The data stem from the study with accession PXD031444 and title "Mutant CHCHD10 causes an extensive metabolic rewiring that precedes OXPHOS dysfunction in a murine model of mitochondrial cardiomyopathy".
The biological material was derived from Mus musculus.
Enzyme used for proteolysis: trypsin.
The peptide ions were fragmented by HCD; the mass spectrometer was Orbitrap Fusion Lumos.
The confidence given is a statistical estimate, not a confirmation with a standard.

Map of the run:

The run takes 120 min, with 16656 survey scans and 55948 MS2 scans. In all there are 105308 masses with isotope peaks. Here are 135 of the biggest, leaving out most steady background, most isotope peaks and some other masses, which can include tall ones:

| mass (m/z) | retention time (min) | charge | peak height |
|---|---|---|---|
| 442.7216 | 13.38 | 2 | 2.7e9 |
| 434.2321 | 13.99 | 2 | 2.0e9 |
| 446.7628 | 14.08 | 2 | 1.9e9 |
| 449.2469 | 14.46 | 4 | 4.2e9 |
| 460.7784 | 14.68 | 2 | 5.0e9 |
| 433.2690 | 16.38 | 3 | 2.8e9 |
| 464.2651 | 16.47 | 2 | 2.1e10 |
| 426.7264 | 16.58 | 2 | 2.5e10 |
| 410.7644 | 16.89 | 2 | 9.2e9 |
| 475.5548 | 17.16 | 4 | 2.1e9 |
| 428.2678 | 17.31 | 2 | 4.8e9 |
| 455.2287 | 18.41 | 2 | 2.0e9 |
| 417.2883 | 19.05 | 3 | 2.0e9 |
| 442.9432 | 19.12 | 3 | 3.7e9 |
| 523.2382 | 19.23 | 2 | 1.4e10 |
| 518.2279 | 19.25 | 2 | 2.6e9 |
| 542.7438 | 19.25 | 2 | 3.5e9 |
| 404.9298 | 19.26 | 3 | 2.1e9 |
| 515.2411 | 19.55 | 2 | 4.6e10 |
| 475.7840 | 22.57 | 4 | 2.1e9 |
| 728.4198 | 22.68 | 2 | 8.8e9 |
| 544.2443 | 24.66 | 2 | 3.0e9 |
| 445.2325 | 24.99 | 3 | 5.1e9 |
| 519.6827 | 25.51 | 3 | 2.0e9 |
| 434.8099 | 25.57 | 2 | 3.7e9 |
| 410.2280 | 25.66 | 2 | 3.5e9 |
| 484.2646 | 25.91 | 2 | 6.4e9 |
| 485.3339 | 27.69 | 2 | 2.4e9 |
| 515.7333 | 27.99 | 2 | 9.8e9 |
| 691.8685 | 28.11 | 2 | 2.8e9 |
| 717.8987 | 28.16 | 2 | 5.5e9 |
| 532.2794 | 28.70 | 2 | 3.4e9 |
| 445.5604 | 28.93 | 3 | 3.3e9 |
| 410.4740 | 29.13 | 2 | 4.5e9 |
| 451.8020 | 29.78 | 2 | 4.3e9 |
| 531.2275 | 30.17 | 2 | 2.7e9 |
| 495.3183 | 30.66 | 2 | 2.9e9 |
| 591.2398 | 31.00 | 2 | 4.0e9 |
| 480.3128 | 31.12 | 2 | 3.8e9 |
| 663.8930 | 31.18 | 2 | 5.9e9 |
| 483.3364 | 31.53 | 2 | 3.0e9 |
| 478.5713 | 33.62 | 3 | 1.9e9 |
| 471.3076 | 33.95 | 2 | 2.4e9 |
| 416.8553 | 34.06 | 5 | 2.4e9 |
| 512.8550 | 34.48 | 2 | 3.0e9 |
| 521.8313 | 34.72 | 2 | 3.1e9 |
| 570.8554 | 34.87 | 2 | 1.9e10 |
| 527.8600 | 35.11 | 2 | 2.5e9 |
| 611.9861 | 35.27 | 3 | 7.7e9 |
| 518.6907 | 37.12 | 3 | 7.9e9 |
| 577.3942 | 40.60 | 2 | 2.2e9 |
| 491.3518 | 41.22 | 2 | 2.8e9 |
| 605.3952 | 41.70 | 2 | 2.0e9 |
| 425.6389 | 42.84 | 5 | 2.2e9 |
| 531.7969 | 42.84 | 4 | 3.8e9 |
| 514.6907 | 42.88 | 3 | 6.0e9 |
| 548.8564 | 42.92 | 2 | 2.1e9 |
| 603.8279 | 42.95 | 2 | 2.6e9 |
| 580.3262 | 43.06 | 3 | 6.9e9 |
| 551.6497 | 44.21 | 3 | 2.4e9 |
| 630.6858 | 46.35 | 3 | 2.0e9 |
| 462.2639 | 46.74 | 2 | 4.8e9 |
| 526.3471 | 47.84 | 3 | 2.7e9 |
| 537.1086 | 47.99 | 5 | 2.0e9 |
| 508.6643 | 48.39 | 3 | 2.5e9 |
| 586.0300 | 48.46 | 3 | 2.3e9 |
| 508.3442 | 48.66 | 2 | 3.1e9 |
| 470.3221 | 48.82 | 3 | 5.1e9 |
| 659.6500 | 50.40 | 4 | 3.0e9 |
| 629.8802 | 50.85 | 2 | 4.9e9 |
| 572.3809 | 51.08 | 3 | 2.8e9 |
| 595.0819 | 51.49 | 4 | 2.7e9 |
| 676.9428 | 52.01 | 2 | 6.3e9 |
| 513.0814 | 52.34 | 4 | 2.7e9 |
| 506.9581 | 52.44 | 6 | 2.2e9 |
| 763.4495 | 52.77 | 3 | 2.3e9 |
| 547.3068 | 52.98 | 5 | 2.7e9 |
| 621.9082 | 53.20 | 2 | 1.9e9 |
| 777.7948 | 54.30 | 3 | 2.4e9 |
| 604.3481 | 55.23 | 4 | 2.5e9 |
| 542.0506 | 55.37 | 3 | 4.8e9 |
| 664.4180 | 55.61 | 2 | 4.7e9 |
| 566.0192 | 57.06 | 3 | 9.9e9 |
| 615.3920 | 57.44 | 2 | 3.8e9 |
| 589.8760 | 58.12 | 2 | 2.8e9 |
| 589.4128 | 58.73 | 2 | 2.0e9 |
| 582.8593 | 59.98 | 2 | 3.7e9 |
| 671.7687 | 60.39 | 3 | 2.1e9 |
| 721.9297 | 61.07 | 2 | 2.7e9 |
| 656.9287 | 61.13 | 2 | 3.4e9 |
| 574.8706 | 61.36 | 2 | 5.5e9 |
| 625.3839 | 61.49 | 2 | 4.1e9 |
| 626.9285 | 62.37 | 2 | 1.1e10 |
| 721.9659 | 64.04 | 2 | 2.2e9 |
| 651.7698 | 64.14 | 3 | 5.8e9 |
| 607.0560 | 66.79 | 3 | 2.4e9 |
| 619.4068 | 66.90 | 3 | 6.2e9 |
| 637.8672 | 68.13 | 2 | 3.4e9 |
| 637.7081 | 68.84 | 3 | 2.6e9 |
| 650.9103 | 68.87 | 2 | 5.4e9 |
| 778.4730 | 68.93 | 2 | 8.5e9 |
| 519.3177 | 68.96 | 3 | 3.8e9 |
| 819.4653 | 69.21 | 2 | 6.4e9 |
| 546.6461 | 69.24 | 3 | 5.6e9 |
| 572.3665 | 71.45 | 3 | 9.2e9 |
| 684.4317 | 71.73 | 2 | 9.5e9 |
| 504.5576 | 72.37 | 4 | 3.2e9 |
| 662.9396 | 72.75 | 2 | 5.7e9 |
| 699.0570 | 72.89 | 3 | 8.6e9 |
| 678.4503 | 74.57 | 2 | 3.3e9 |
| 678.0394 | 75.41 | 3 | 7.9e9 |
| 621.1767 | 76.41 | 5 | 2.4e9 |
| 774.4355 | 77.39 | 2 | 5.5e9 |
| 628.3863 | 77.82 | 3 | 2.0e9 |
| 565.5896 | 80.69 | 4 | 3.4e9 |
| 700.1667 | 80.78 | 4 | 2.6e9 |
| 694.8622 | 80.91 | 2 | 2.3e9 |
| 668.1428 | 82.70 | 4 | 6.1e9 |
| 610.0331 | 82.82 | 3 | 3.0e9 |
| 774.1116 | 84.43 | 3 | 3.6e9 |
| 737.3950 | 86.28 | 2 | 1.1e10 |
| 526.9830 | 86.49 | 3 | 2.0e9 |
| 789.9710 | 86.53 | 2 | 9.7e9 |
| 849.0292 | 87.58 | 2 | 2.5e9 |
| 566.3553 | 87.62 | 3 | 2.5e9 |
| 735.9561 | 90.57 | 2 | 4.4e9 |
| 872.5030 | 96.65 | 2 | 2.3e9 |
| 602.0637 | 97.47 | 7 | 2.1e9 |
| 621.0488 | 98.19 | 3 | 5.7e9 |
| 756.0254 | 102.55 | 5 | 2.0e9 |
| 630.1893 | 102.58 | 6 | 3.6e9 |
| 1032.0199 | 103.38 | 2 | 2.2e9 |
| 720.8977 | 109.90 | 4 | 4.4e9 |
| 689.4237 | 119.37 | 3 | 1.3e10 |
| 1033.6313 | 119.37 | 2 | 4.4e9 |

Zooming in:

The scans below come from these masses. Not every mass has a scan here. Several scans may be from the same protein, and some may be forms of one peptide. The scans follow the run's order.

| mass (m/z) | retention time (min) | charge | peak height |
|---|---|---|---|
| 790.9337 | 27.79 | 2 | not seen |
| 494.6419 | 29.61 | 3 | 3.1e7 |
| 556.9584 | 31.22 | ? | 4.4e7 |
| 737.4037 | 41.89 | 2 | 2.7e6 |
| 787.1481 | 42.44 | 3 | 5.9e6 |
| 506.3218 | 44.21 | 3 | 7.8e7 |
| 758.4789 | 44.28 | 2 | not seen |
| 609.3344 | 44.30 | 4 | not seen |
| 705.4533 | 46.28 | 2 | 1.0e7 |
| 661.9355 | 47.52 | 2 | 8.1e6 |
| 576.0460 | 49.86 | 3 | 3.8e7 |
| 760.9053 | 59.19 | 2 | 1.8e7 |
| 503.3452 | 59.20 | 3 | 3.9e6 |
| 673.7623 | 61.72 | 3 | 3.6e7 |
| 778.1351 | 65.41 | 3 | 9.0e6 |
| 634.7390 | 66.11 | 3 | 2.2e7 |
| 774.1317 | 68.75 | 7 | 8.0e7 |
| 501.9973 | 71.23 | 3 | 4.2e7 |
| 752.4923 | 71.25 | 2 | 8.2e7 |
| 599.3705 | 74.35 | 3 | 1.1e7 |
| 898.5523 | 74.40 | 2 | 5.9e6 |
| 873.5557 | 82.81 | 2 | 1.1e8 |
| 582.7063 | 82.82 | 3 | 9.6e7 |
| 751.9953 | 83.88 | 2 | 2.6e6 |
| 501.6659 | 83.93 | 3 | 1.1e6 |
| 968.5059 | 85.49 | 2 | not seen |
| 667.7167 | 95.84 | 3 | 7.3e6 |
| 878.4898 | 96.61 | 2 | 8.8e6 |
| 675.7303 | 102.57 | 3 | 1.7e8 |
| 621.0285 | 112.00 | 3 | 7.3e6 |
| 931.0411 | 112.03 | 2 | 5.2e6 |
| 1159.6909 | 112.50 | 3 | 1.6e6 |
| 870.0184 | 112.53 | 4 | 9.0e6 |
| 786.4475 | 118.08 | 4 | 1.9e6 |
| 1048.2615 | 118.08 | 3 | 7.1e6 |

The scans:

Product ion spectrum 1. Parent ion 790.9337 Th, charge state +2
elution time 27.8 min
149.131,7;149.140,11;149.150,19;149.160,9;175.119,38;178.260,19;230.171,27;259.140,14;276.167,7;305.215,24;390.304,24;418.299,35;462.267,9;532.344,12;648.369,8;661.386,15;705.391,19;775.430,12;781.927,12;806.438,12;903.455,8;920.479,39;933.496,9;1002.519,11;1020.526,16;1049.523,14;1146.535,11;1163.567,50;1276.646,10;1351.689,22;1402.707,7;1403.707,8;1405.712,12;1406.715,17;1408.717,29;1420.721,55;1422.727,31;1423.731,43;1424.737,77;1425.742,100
Peak assignments:
175.12	y1
276.17	y2
462.27	y4
648.37	y6
705.39	y7
806.44	y8
920.48	y9
1049.52	y10
1163.57	y11
418.30	b1
532.34	b2
661.39	b3
775.43	b4
933.50	b6
1020.53	b7
259.14	y2-NH3
903.46	y9-NH3
1146.54	y11-NH3
1002.52	b7-H2O
390.30	a1
781.93	parent-H2O 2+
305.22	intact tag
Peptide: [TMTpro]-INENTGSVSVTR
P(correct): 99%
Competing matches: none in contention
Protein: Cadherin-13 (Cdh13, Q9WTR5)

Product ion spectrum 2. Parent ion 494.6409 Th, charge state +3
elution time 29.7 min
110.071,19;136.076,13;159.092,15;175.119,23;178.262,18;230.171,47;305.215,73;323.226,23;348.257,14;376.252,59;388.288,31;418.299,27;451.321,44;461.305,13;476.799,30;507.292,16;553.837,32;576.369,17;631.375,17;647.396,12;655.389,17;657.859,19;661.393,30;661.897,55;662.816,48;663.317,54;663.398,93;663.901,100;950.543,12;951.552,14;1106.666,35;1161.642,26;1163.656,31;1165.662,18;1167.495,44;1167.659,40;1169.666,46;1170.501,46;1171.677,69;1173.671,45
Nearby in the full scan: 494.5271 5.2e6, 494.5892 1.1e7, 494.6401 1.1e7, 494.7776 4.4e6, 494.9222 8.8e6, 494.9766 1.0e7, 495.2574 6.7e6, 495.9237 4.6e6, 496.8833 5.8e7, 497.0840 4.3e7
Peak assignments:
175.12	y1
1106.67	y7
553.84	y7 2+
376.25	b1
631.38	b4
348.26	a1
305.22	intact tag
Peptide: [TMTpro]-APTGPFK[TMTpro]R
P(correct): 90%
Competing matches: none in contention
Protein: Tropomodulin-1 (Tmod1, P49813)

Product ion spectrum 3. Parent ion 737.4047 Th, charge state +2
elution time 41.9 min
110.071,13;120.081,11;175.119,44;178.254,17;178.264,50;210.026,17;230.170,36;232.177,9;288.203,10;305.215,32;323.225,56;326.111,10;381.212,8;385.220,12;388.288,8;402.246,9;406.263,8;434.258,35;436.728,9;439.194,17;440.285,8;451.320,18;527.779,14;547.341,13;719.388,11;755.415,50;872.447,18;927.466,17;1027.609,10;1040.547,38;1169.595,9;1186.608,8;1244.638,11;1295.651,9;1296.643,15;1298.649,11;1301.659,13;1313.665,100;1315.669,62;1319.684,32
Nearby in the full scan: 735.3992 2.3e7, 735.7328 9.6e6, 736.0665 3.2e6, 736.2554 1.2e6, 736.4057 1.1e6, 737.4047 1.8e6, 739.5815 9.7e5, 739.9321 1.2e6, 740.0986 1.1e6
Peak assignments:
175.12	y1
288.20	y2
402.25	y3
755.42	y6
927.47	y8
1040.55	y9
434.26	b1
547.34	b2
719.39	b4
872.45	b5
436.73	b5 2+
1186.61	b8
385.22	y3-NH3
527.78	b7-H2O 2+
406.26	a1
326.11	internal GDH[Oxidation]
439.19	internal LGDH[Oxidation]
110.07	imm H
305.22	intact tag
Peptide: [TMTpro]-ELGDH[Oxidation]VTNLR
P(correct): 90%
Competing matches: none in contention
Protein: Ferritin heavy chain (Fth1, P09528)

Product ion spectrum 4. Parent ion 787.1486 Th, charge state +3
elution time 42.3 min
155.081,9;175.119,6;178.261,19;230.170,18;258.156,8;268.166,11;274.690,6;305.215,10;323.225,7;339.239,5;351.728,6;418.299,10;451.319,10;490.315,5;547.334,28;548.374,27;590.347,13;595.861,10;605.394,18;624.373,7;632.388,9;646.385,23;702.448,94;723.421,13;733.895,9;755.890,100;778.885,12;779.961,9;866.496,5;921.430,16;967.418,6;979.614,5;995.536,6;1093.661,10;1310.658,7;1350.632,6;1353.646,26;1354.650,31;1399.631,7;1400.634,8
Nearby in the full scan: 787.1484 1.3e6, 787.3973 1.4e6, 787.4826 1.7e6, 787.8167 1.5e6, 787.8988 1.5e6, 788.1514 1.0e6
Peak assignments:
451.32	y1
548.37	y2
274.69	y2 2+
605.39	y3
702.45	y4
351.73	y4 2+
979.61	b4
490.32	b4 2+
1093.66	b5
547.33	b5 2+
595.86	b6 2+
646.39	b7 2+
723.42	b9 2+
779.96	b10 2+
155.08	internal PG
268.17	internal PGL
305.22	intact tag
Peptide: [TMTpro]-GK[TMTpro]ANNPTPGLVPGPK[TMTpro]
P(correct): 99%
Competing matches: none in contention
Protein: Ecto-ADP-ribosyltransferase 3 (Art3, Q8R2G4)

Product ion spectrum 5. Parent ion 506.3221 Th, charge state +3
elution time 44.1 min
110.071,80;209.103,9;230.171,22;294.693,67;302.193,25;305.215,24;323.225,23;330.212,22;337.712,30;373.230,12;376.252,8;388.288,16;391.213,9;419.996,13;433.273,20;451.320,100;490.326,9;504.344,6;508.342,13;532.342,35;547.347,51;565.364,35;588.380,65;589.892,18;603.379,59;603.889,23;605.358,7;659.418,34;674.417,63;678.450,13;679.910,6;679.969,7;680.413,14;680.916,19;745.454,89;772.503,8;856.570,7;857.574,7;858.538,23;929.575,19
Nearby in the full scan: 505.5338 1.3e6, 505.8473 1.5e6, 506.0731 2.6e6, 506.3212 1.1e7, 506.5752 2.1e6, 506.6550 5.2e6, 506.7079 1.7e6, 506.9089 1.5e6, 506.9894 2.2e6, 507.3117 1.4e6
Peak assignments:
451.32	y1
588.38	y2
294.69	y2 2+
659.42	y3
330.21	y3 2+
772.50	y4
433.27	b1
674.42	b3
745.45	b4
858.54	b5
929.58	b6
209.10	internal AH
110.07	imm H
305.22	intact tag
Peptide: [TMTpro]-QIQALAHK[TMTpro]
P(correct): 35%
Competing matches: [TMTpro]-QIQAALHK[TMTpro] (20%); [TMTpro]-QLQAALHK[TMTpro] (20%); something unlisted (25%)

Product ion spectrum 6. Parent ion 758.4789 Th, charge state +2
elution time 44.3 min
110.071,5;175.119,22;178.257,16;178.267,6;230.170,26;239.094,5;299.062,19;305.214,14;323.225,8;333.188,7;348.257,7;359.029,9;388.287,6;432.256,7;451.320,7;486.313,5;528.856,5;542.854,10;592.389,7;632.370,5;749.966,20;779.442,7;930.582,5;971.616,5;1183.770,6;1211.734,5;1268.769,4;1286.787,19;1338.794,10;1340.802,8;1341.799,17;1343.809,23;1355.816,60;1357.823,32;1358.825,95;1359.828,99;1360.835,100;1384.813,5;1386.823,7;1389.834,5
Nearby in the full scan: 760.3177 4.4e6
Peak assignments:
175.12	y1
333.19	y3
432.26	y4
632.37	y6
779.44	y7
971.62	b3
542.85	b4 2+
1183.77	b5
592.39	b5 2+
749.97	parent-NH3 2+
305.21	intact tag
Peptide: [TMTpro]-K[TMTpro]FSIVGTR
P(correct): 90%
Competing matches: none in contention
Protein: Tropomodulin-1 (Tmod1, P49813)

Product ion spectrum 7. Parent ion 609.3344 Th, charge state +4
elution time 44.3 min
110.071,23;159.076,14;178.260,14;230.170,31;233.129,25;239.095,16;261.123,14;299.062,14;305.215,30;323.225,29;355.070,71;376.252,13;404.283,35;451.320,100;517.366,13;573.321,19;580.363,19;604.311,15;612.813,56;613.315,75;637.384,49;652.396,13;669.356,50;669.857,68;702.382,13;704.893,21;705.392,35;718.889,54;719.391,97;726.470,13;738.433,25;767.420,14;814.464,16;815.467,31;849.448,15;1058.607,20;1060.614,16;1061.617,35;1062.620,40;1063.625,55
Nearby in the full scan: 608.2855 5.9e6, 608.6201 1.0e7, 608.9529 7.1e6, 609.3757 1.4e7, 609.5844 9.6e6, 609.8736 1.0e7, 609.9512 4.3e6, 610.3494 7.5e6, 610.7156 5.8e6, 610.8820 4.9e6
Peak assignments:
451.32	y1
580.36	y2
637.38	y3
738.43	y4
612.81	b7 2+
669.36	b8 2+
718.89	b9 2+
767.42	b10 2+
305.22	intact tag
613.32	b7 2+ iso1
669.86	b8 2+ iso1
Peptide: EFK[TMTpro]DREDLVPYTGEK[TMTpro]
P(correct): 99%
Competing matches: none in contention
Protein: Tropomodulin-1 (Tmod1, P49813)

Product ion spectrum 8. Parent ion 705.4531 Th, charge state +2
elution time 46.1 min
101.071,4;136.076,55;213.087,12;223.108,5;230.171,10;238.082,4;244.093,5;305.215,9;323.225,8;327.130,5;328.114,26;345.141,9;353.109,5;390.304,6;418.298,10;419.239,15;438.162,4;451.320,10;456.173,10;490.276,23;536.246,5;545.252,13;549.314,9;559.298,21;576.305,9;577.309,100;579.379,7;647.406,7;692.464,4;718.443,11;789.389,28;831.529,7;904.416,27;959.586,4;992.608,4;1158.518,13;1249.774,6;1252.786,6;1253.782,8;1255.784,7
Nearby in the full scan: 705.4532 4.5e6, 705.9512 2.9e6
Peak assignments:
451.32	y1
579.38	y2
692.46	y3
992.61	y6
418.30	b1
647.41	b3
718.44	b4
831.53	b5
959.59	b6
390.30	a1
101.07	imm Q
305.22	intact tag
Peptide: [TMTpro]-LTQAIQK[TMTpro]
P(correct): 80%
Competing matches: something unlisted (20%)
Protein: Small ribosomal subunit protein mS40 (Mrps18b, Q99N84) (or a close relative), if the peptide is right

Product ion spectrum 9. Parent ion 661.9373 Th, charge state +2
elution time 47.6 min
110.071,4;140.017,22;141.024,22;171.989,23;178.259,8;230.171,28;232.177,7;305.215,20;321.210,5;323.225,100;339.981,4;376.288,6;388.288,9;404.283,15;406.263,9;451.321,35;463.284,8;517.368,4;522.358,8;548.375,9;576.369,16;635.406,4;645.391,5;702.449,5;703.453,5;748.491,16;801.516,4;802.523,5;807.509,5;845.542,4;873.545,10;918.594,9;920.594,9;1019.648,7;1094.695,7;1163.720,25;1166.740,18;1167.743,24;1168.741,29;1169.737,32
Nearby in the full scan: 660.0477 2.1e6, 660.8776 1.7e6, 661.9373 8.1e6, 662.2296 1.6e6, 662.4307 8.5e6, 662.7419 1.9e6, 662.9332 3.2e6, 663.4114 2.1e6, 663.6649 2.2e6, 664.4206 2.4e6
Peak assignments:
451.32	y1
522.36	y2
404.28	b1
517.37	b2
702.45	b4
801.52	b5
376.29	a1
305.22	intact tag
Peptide: [TMTpro]-VLGQVAK[TMTpro]
P(correct): 90%
Competing matches: none in contention
Protein: Complement C5 (C5, P06684)

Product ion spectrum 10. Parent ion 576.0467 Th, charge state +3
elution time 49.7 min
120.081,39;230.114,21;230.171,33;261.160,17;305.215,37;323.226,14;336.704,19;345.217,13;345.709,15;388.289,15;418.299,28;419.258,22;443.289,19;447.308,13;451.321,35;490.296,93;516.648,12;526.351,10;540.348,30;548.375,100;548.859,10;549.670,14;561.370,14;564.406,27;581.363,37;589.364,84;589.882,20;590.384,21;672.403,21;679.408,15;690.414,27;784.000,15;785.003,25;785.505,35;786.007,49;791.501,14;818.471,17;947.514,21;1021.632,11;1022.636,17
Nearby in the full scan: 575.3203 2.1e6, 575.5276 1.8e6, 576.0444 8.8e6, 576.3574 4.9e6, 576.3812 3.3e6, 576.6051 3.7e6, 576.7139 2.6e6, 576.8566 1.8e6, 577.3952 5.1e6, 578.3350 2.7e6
Peak assignments:
451.32	y1
548.38	y2
447.31	b3 2+
540.35	b4 2+
589.88	b5 2+
581.36	b5-NH3 2+
305.22	intact tag
590.38	b5 2+ iso1
Peptide: [TMTpro]-GK[TMTpro]VWVPK[TMTpro]
P(correct): 99%
Competing matches: none in contention
Protein: Tropomodulin-1 (Tmod1, P49813)

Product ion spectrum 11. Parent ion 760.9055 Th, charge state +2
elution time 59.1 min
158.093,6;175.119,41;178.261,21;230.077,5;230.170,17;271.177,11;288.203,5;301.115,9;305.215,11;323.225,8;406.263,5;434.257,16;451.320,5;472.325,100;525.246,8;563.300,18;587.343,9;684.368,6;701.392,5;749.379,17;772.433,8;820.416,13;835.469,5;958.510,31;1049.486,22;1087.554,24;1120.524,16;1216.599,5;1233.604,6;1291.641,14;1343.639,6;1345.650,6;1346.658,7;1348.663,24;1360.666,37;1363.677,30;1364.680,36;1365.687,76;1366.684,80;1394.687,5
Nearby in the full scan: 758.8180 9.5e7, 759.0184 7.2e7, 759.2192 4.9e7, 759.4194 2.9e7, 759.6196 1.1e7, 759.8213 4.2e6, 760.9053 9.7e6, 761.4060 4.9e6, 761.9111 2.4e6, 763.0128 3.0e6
Peak assignments:
175.12	y1
288.20	y2
472.33	y4
701.39	y6
772.43	y7
958.51	y8
1087.55	y9
434.26	b1
563.30	b2
749.38	b3
820.42	b4
1049.49	b6
1120.52	b7
1233.60	b8
158.09	y1-NH3
271.18	y2-NH3
684.37	y6-NH3
406.26	a1
230.08	internal ND
301.12	internal AND
305.22	intact tag
Peptide: [TMTpro]-EEWANDALLR
P(correct): 99%
Competing matches: none in contention
Protein: Ecto-ADP-ribosyltransferase 3 (Art3, Q8R2G4)

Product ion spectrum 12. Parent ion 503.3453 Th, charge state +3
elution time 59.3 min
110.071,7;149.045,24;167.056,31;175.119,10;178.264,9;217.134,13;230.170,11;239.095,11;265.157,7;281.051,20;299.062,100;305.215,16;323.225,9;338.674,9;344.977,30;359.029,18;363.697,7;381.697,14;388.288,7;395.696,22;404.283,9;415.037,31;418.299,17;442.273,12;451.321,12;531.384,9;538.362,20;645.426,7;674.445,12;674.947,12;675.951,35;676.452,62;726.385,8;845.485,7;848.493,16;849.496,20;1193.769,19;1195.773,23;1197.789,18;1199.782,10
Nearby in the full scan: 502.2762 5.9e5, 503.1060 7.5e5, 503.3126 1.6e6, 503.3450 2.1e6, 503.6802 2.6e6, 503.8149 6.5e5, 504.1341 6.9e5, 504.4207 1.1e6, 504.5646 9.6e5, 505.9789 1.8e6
Peak assignments:
451.32	y1
418.30	b1
531.38	b2
305.22	intact tag
Peptide: [TMTpro]-LIVSALRK[TMTpro]
P(correct): 90%
Competing matches: none in contention
Protein: Complement C5 (C5, P06684)

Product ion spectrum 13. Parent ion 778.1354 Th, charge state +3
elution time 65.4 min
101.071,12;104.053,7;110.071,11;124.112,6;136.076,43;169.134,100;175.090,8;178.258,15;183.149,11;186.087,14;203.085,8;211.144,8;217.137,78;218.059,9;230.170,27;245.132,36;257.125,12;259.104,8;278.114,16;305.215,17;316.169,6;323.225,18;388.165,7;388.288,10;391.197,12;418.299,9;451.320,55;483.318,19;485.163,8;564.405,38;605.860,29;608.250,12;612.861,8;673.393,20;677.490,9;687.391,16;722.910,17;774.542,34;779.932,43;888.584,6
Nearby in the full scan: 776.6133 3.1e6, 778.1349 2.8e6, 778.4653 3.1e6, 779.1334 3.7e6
Peak assignments:
451.32	y1
564.41	y2
677.49	y3
774.54	y4
888.58	y5
418.30	b1
483.32	b3 2+
605.86	b5 2+
687.39	b6 2+
722.91	b7 2+
779.93	b8 2+
104.05	imm M
136.08	imm Y
305.22	intact tag
Peptide: [TMTpro]-LK[TMTpro]DMNYANPIIK[TMTpro]
P(correct): 99%
Competing matches: none in contention
Protein: Complement C5 (C5, P06684)

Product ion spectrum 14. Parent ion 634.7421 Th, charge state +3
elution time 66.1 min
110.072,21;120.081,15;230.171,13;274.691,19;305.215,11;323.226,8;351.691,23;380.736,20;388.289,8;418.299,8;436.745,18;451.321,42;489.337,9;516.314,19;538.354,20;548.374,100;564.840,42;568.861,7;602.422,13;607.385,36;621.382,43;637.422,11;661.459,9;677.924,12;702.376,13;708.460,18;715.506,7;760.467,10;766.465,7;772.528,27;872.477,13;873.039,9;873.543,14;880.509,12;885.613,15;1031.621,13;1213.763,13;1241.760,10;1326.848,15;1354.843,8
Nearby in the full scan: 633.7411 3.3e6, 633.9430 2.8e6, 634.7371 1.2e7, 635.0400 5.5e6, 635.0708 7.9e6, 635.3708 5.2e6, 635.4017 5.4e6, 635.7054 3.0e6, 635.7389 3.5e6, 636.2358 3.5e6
Peak assignments:
451.32	y1
548.37	y2
274.69	y2 2+
661.46	y3
323.23	b3 2+
760.47	b4
380.74	b4 2+
873.54	b5
1031.62	b7
516.31	b7 2+
564.84	b8 2+
1241.76	b9
621.38	b9 2+
1354.84	b10
677.92	b10 2+
1213.76	a9
1326.85	a10
305.22	intact tag
Peptide: [TMTpro]-RLADLTGPIIPK[TMTpro]
P(correct): 99%
Competing matches: none in contention
Protein: Tropomodulin-1 (Tmod1, P49813)
Likely interfering peptide: [TMTpro]-LAILGIHNEVSK[TMTpro]/3 at m/z 634.73, with b2 489.34, y2 538.35, b3 602.42, y3 637.42, b4 715.51, y4 766.47, b5 772.53, y5 880.51, b6 885.61

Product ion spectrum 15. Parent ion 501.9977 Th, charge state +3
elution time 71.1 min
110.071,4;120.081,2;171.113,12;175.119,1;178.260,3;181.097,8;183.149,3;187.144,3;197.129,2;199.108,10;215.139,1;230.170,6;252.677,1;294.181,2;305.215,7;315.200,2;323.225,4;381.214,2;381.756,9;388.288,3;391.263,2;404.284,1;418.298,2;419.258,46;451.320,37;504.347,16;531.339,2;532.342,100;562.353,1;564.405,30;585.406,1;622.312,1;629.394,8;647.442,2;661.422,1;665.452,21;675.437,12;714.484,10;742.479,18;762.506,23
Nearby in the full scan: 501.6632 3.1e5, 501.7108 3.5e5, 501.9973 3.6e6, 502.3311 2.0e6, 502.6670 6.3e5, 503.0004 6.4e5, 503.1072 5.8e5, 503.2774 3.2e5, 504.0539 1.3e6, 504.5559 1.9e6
Peak assignments:
451.32	y1
564.41	y2
665.45	y3
762.51	y4
381.76	y4 2+
419.26	b1
532.34	b2
629.39	b3
742.48	b4
647.44	y3-H2O
391.26	a1
504.35	a2
714.48	a4
171.11	internal PT-CO
181.10	internal PT-H2O
187.14	internal TL-CO
197.13	internal TL-H2O
199.11	internal PT
215.14	internal TL
305.22	intact tag
Peptide: [TMTpro]-NIPIPTLK[TMTpro]
P(correct): 99%
Competing matches: none in contention
Protein: Tropomodulin-1 (Tmod1, P49813) (or a close relative)

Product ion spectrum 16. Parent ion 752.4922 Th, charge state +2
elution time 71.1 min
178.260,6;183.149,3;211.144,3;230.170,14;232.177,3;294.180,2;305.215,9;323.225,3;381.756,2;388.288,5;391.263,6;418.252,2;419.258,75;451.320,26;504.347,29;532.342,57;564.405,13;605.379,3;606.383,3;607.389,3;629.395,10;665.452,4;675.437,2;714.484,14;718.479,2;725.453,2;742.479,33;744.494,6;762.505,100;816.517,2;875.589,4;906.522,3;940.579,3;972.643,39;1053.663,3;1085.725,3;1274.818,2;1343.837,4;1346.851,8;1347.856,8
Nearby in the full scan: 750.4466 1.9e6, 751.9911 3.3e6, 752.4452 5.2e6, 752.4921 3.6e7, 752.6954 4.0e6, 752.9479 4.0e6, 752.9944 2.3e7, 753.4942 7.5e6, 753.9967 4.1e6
Same neutral mass as scan 15, at another charge and at about the same time. Shared peaks include that scan's b2, b3, b4, y1, y2, y3, y4 and y4 2+.
Peak assignments:
451.32	y1
564.41	y2
665.45	y3
762.51	y4
381.76	y4 2+
875.59	y5
972.64	y6
1085.73	y7
419.26	b1
532.34	b2
629.40	b3
742.48	b4
940.58	b6
1053.66	b7
744.49	y4-H2O
725.45	b4-NH3
391.26	a1
504.35	a2
714.48	a4
183.15	internal IP-CO
211.14	internal IP
305.22	intact tag
Peptide: [TMTpro]-NIPIPTLK[TMTpro]
P(correct): 99%
Competing matches: none in contention
Protein: Tropomodulin-1 (Tmod1, P49813) (or a close relative)

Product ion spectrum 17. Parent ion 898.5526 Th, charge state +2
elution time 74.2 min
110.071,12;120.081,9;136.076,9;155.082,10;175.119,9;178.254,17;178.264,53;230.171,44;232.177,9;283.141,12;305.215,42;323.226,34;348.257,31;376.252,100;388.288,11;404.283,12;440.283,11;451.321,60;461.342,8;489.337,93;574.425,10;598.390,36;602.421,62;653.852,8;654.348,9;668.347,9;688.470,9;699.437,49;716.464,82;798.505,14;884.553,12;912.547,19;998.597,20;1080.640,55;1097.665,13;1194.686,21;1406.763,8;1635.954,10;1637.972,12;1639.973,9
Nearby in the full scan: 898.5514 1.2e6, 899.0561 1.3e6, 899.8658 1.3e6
Peak assignments:
451.32	y1
598.39	y2
699.44	y3
798.51	y4
912.55	y5
1080.64	y7
1194.69	y8
376.25	b1
489.34	b2
602.42	b3
716.46	b4
884.55	b6
998.60	b7
1097.67	b8
348.26	a1
461.34	a2
574.43	a3
688.47	a4
283.14	internal NPA
120.08	imm F
305.22	intact tag
Peptide: [TMTpro]-ALINPANVTFK[TMTpro]
P(correct): 99%
Competing matches: none in contention
Protein: Acyl-protein thioesterase 1 (Lypla1, P97823)

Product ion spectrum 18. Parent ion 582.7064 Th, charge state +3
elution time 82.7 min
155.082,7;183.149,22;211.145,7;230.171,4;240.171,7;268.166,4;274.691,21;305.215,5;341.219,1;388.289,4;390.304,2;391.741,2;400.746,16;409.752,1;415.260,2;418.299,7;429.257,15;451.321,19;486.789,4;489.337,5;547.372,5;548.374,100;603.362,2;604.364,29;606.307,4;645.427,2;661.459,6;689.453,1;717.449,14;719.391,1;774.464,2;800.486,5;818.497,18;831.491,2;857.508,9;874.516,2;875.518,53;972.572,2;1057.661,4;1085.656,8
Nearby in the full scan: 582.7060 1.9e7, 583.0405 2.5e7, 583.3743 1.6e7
Relative to scan 14, the neutral mass is about 156.11 Da lighter. Shared peaks include that scan's y1, y2, y2 2+ and y3. Shifted by that mass: that scan's b4 to 604.36 (b3 here), b5 to 717.45 (b4 here), b7 to 875.52 (b6 here), b9 to 1085.66 (b8 here).
Peak assignments:
451.32	y1
548.37	y2
274.69	y2 2+
661.46	y3
418.30	b1
489.34	b2
604.36	b3
717.45	b4
818.50	b5
875.52	b6
972.57	b7
1085.66	b8
800.49	b5-H2O
857.51	b6-H2O
390.30	a1
689.45	a4
1057.66	a8
155.08	internal GP
183.15	internal PI-CO
211.15	internal PI
268.17	internal GPI
305.22	intact tag
Peptide: [TMTpro]-LADLTGPIIPK[TMTpro]
P(correct): 99%
Competing matches: none in contention
Protein: Tropomodulin-1 (Tmod1, P49813)

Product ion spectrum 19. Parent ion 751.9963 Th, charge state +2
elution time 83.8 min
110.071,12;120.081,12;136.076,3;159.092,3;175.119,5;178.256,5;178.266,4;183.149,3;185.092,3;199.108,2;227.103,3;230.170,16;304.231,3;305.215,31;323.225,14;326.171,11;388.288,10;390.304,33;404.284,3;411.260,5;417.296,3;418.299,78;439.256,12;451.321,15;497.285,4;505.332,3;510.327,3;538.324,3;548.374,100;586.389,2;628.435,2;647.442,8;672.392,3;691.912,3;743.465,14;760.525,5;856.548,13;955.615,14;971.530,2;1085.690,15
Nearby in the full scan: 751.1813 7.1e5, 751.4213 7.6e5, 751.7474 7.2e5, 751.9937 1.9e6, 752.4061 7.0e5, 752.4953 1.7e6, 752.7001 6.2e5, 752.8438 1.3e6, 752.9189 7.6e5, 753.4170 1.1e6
Peak assignments:
451.32	y1
548.37	y2
647.44	y3
760.53	y4
1085.69	y7
418.30	b1
628.44	b3
743.47	b4
856.55	b5
955.62	b6
390.30	a1
326.17	internal PLD
439.26	internal PLDL
538.32	internal PLDLV
305.22	intact tag
Peptide: [TMTpro]-IPLDLVPK[TMTpro]
P(correct): 99%
Competing matches: none in contention
Protein: Complement C5 (C5, P06684)

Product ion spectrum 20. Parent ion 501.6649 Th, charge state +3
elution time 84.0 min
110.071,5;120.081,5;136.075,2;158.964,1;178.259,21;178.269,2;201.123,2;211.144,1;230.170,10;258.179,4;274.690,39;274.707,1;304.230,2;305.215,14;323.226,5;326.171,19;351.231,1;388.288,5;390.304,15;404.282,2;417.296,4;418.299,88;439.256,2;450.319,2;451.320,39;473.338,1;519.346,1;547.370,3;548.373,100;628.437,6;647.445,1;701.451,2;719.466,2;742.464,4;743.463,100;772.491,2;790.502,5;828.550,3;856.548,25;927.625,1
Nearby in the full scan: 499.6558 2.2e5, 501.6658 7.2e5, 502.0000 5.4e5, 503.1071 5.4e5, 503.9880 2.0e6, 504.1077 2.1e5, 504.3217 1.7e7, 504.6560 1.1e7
The same neutral mass as scan 19, at another charge and at about the same time. Shared peaks include scan 19's b1, b3, b4, b5, y1, y2 and y3.
Peak assignments:
451.32	y1
548.37	y2
274.69	y2 2+
647.45	y3
418.30	b1
628.44	b3
743.46	b4
856.55	b5
390.30	a1
828.55	a5
211.14	internal PL
326.17	internal PLD
439.26	internal PLDL
305.22	intact tag
Peptide: [TMTpro]-IPLDLVPK[TMTpro]
P(correct): 99%
Competing matches: none in contention
Protein: Complement C5 (C5, P06684)

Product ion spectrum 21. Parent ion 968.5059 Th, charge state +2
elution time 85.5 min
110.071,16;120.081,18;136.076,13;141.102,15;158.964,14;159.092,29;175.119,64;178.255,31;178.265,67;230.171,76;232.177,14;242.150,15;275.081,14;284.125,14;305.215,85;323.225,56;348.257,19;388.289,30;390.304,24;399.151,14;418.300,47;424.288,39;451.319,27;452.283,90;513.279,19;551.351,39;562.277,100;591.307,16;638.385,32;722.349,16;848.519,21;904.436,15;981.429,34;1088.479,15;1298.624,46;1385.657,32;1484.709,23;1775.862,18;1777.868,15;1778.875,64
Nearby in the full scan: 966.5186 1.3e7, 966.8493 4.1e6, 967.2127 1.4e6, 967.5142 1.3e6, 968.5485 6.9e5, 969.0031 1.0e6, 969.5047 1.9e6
Peak assignments:
175.12	y1
562.28	y4
1088.48	y8
1298.62	y10
1385.66	y11
1484.71	y12
452.28	b1
551.35	b2
638.39	b3
848.52	b5
424.29	a1
120.08	imm F
136.08	imm Y
305.22	intact tag
Peptide: [TMTpro]-FVSPIYFTDC[Carbamidomethyl]NLR
P(correct): 99%
Competing matches: none in contention
Protein: Alpha-mannosidase 2C1 (Man2c1, Q91W89)

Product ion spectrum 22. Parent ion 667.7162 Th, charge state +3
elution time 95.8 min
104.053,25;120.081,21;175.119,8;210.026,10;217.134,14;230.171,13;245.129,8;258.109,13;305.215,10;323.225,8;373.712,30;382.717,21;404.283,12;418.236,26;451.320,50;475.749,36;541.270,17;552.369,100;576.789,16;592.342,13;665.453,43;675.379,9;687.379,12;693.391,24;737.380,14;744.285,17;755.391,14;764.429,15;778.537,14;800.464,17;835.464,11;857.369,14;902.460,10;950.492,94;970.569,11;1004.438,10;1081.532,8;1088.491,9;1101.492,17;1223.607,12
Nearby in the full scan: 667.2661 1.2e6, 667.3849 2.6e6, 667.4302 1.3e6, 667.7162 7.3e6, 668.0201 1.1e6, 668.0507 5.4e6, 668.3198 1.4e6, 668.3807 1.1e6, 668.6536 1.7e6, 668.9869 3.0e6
Peak assignments:
451.32	y1
552.37	y2
665.45	y3
778.54	y4
592.34	b2
693.39	b3
764.43	b4
835.46	b5
950.49	b6
1081.53	b7
1223.61	b9
675.38	b3-H2O
258.11	internal AAD
104.05	imm M
305.22	intact tag
Peptide: [TMTpro]-TWTAADMAALITK[TMTpro]
P(correct): 99%
Competing matches: none in contention
Protein: H-2 class I histocompatibility antigen, K-B alpha chain (H2-K1, P01901) (or a close relative)

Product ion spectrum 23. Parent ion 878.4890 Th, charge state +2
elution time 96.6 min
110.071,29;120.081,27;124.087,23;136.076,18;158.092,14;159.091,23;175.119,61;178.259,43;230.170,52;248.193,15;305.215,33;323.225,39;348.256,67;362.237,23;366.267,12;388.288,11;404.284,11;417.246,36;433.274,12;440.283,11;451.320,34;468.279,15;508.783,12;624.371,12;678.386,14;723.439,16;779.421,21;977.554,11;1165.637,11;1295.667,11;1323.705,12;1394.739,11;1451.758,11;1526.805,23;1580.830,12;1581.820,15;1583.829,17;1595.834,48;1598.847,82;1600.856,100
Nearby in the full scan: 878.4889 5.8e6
Peak assignments:
175.12	y1
977.55	y8
1165.64	y10
1323.71	y12
1394.74	y13
362.24	b1
433.27	b2
779.42	b6
158.09	y1-NH3
120.08	imm F
159.09	imm W
305.22	intact tag
Peptide: [TMTpro]-GASASTWLTAFALR
P(correct): 90%
Competing matches: none in contention
Protein: Complement C5 (C5, P06684)

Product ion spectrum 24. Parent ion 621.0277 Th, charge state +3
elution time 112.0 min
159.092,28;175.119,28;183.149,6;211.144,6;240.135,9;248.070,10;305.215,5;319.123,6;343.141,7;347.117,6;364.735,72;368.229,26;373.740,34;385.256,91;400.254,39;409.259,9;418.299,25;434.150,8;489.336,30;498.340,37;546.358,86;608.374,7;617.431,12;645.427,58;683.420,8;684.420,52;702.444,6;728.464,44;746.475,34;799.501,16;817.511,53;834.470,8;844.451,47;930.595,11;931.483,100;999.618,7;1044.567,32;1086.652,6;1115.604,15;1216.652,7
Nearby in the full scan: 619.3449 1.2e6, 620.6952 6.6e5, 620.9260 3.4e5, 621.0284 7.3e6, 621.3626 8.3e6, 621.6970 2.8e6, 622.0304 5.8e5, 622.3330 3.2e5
Peak assignments:
175.12	y1
385.26	y3
498.34	y4
684.42	y5
844.45	y6
931.48	y7
1044.57	y8
1115.60	y9
1216.65	y10
418.30	b1
489.34	b2
546.36	b3
645.43	b4
746.48	b5
817.51	b6
930.60	b7
368.23	y3-NH3
728.46	b5-H2O
799.50	b6-H2O
999.62	b8-H2O
617.43	a4
183.15	internal LP-CO
211.14	internal LP
248.07	internal SC[Carbamidomethyl]
319.12	internal C[Carbamidomethyl]W-CO
347.12	internal C[Carbamidomethyl]W
434.15	internal SC[Carbamidomethyl]W
159.09	imm W
305.22	intact tag
Peptide: [TMTpro]-LAGVTALSC[Carbamidomethyl]WLPLR
P(correct): 99%
Competing matches: none in contention
Protein: Acyl-protein thioesterase 1 (Lypla1, P97823)

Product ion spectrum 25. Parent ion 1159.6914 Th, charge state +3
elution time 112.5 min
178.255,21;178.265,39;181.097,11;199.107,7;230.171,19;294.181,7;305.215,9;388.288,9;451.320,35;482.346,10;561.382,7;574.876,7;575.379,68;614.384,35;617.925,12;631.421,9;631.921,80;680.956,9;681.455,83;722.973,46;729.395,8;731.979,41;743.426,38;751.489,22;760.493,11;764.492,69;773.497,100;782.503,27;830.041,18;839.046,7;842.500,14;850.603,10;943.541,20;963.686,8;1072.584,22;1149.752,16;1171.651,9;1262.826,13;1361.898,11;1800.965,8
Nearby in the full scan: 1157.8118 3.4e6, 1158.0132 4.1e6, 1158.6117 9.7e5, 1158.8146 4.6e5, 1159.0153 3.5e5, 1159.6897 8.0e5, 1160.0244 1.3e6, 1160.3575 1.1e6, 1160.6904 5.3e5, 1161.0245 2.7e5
Peak assignments:
451.32	y1
614.38	y2
743.43	y3
842.50	y4
943.54	y5
1072.58	y6
1171.65	y7
1800.97	y13
850.60	b2
963.69	b3
482.35	b3 2+
1149.75	b5
575.38	b5 2+
1262.83	b6
631.92	b6 2+
1361.90	b7
681.46	b7 2+
731.98	b8 2+
782.50	b9 2+
839.05	b10 2+
722.97	b8-H2O 2+
773.50	b9-H2O 2+
830.04	b10-H2O 2+
181.10	internal PT-H2O
199.11	internal PT
305.22	intact tag
Peptide: [TMTpro]-LK[TMTpro]LGEIVTTIPTIGFNVETVEYK[TMTpro]
P(correct): 99%
Competing matches: none in contention
Protein: ADP-ribosylation factor 1 (Arf1, P84078) (or a close relative)

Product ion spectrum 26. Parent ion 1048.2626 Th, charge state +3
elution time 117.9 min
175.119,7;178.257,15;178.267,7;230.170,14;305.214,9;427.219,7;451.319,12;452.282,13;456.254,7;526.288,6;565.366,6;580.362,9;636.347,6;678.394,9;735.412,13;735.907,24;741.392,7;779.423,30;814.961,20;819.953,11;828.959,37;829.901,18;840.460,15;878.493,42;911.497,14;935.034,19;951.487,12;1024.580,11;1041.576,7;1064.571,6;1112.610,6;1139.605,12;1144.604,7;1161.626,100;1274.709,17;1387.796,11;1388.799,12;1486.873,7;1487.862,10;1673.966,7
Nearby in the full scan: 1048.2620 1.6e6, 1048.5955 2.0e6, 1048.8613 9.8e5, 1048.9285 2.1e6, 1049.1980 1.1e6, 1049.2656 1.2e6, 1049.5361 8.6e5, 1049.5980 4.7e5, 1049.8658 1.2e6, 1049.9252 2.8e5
Peak assignments:
175.12	y1
636.35	y5
735.41	y6
951.49	y8
1064.57	y9
1161.63	y10
1274.71	y11
1387.80	y12
1486.87	y13
452.28	b1
565.37	b2
678.39	b6 2+
735.91	b7 2+
779.42	b8 2+
828.96	b9 2+
878.49	b10 2+
935.03	b11 2+
1144.60	y10-NH3
819.95	b9-H2O 2+
427.22	internal PLSE
526.29	internal PLSEV
305.21	intact tag
1388.80	y12 iso1
Peptide: [TMTpro]-FLNK[TMTpro]EDDSVVLIPLSEVFQVSR
P(correct): 99%
Competing matches: none in contention
Protein: Ecto-ADP-ribosyltransferase 3 (Art3, Q8R2G4)

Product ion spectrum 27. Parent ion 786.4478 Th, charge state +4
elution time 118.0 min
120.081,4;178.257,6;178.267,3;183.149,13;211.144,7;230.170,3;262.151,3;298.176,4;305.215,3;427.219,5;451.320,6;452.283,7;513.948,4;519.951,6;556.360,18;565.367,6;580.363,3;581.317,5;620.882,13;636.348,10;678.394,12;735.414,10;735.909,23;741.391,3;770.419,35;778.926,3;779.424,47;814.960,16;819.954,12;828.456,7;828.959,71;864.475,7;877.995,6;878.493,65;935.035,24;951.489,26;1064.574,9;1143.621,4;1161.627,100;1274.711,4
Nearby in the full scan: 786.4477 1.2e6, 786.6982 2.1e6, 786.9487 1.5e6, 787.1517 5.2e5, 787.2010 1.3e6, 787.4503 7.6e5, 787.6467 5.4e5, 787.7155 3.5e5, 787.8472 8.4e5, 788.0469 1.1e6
Same neutral mass as scan 26, in a different charge state and at about the same time. Recurring here: that scan's b10 2+, b11 2+, y5, y6, y8, y9, y10 and y11.
Peak assignments:
262.15	y2
636.35	y5
735.41	y6
951.49	y8
1064.57	y9
1161.63	y10
581.32	y10 2+
1274.71	y11
452.28	b1
565.37	b2
556.36	b4 2+
620.88	b5 2+
678.39	b6 2+
735.91	b7 2+
779.42	b8 2+
828.96	b9 2+
878.49	b10 2+
935.04	b11 2+
1143.62	y10-H2O
770.42	b8-H2O 2+
819.95	b9-H2O 2+
183.15	internal IP-CO
211.14	internal IP
298.18	internal PLS
427.22	internal PLSE
120.08	imm F
305.22	intact tag
Peptide: [TMTpro]-FLNK[TMTpro]EDDSVVLIPLSEVFQVSR
P(correct): 99%
Competing matches: none in contention
Protein: Ecto-ADP-ribosyltransferase 3 (Art3, Q8R2G4)

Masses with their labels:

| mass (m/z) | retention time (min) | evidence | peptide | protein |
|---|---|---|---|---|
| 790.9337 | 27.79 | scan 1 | [TMTpro]-INENTGSVSVTR | Cdh13 |
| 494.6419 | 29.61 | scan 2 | [TMTpro]-APTGPFK[TMTpro]R | Tmod1 |
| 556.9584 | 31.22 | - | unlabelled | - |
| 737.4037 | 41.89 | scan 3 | [TMTpro]-ELGDH[Oxidation]VTNLR | Fth1 |
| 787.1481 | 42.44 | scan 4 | [TMTpro]-GK[TMTpro]ANNPTPGLVPGPK[TMTpro] | Art3 |
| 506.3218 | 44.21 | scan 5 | [TMTpro]-QIQALAHK[TMTpro] (only a guess) | - |
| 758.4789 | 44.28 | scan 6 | [TMTpro]-K[TMTpro]FSIVGTR | Tmod1 |
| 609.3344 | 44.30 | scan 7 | EFK[TMTpro]DREDLVPYTGEK[TMTpro] | Tmod1 |
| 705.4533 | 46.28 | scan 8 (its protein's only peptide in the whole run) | [TMTpro]-LTQAIQK[TMTpro] (uncertain) | Mrps18b (or a close relative), if the peptide is right (rests on one peptide) |
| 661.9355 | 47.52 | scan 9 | [TMTpro]-VLGQVAK[TMTpro] | C5 |
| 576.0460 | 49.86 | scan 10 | [TMTpro]-GK[TMTpro]VWVPK[TMTpro] | Tmod1 |
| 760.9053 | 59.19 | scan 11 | [TMTpro]-EEWANDALLR | Art3 |
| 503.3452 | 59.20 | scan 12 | [TMTpro]-LIVSALRK[TMTpro] | C5 |
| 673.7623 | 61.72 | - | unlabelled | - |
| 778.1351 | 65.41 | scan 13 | [TMTpro]-LK[TMTpro]DMNYANPIIK[TMTpro] | C5 |
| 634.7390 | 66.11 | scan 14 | [TMTpro]-RLADLTGPIIPK[TMTpro] | Tmod1 |
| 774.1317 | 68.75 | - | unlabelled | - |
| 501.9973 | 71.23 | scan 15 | [TMTpro]-NIPIPTLK[TMTpro] | Tmod1 (or a close relative) |
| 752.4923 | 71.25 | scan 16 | [TMTpro]-NIPIPTLK[TMTpro] | Tmod1 (or a close relative) |
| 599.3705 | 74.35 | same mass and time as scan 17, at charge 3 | [TMTpro]-ALINPANVTFK[TMTpro] | Lypla1 |
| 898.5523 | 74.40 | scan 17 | [TMTpro]-ALINPANVTFK[TMTpro] | Lypla1 |
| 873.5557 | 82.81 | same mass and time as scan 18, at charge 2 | [TMTpro]-LADLTGPIIPK[TMTpro] | Tmod1 |
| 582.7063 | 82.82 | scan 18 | [TMTpro]-LADLTGPIIPK[TMTpro] | Tmod1 |
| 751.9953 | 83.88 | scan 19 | [TMTpro]-IPLDLVPK[TMTpro] | C5 |
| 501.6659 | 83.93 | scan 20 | [TMTpro]-IPLDLVPK[TMTpro] | C5 |
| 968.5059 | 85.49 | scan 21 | [TMTpro]-FVSPIYFTDC[Carbamidomethyl]NLR | Man2c1 |
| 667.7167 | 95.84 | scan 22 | [TMTpro]-TWTAADMAALITK[TMTpro] | H2-K1 (or a close relative) |
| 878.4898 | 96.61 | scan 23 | [TMTpro]-GASASTWLTAFALR | C5 |
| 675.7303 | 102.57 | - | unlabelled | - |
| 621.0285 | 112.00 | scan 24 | [TMTpro]-LAGVTALSC[Carbamidomethyl]WLPLR | Lypla1 |
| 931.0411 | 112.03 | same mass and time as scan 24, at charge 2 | [TMTpro]-LAGVTALSC[Carbamidomethyl]WLPLR | Lypla1 |
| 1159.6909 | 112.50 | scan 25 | [TMTpro]-LK[TMTpro]LGEIVTTIPTIGFNVETVEYK[TMTpro] | Arf1 (or a close relative) |
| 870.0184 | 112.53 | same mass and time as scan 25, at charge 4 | [TMTpro]-LK[TMTpro]LGEIVTTIPTIGFNVETVEYK[TMTpro] | Arf1 (or a close relative) |
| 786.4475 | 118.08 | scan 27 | [TMTpro]-FLNK[TMTpro]EDDSVVLIPLSEVFQVSR | Art3 |
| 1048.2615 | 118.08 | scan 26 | [TMTpro]-FLNK[TMTpro]EDDSVVLIPLSEVFQVSR | Art3 |

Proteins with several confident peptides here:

- Scans 2, 6, 7, 10, 14, 15, 16 and 18: 7 peptides of Tropomodulin-1 (Tmod1, P49813). These scans cover residues 57-64, 77-91, 93-99, 207-214, 228-235 and 343-354 of its 359 residues. 1 of the peptides could also come from a close relative.
- Scans 4, 11, 26 and 27: 3 peptides of Ecto-ADP-ribosyltransferase 3 (Art3, Q8R2G4). These scans cover residues 58-67, 213-234 and 325-339 of its 371 residues.
- Scans 9, 12, 13, 19, 20 and 23: 5 peptides of Complement C5 (C5, P06684). These scans cover residues 967-974, 1075-1095, 1211-1218 and 1265-1276 of its 1680 residues.
- Scans 17 and 24: 2 peptides of Acyl-protein thioesterase 1 (Lypla1, P97823). These scans cover residues 136-149 and 191-201 of its 230 residues.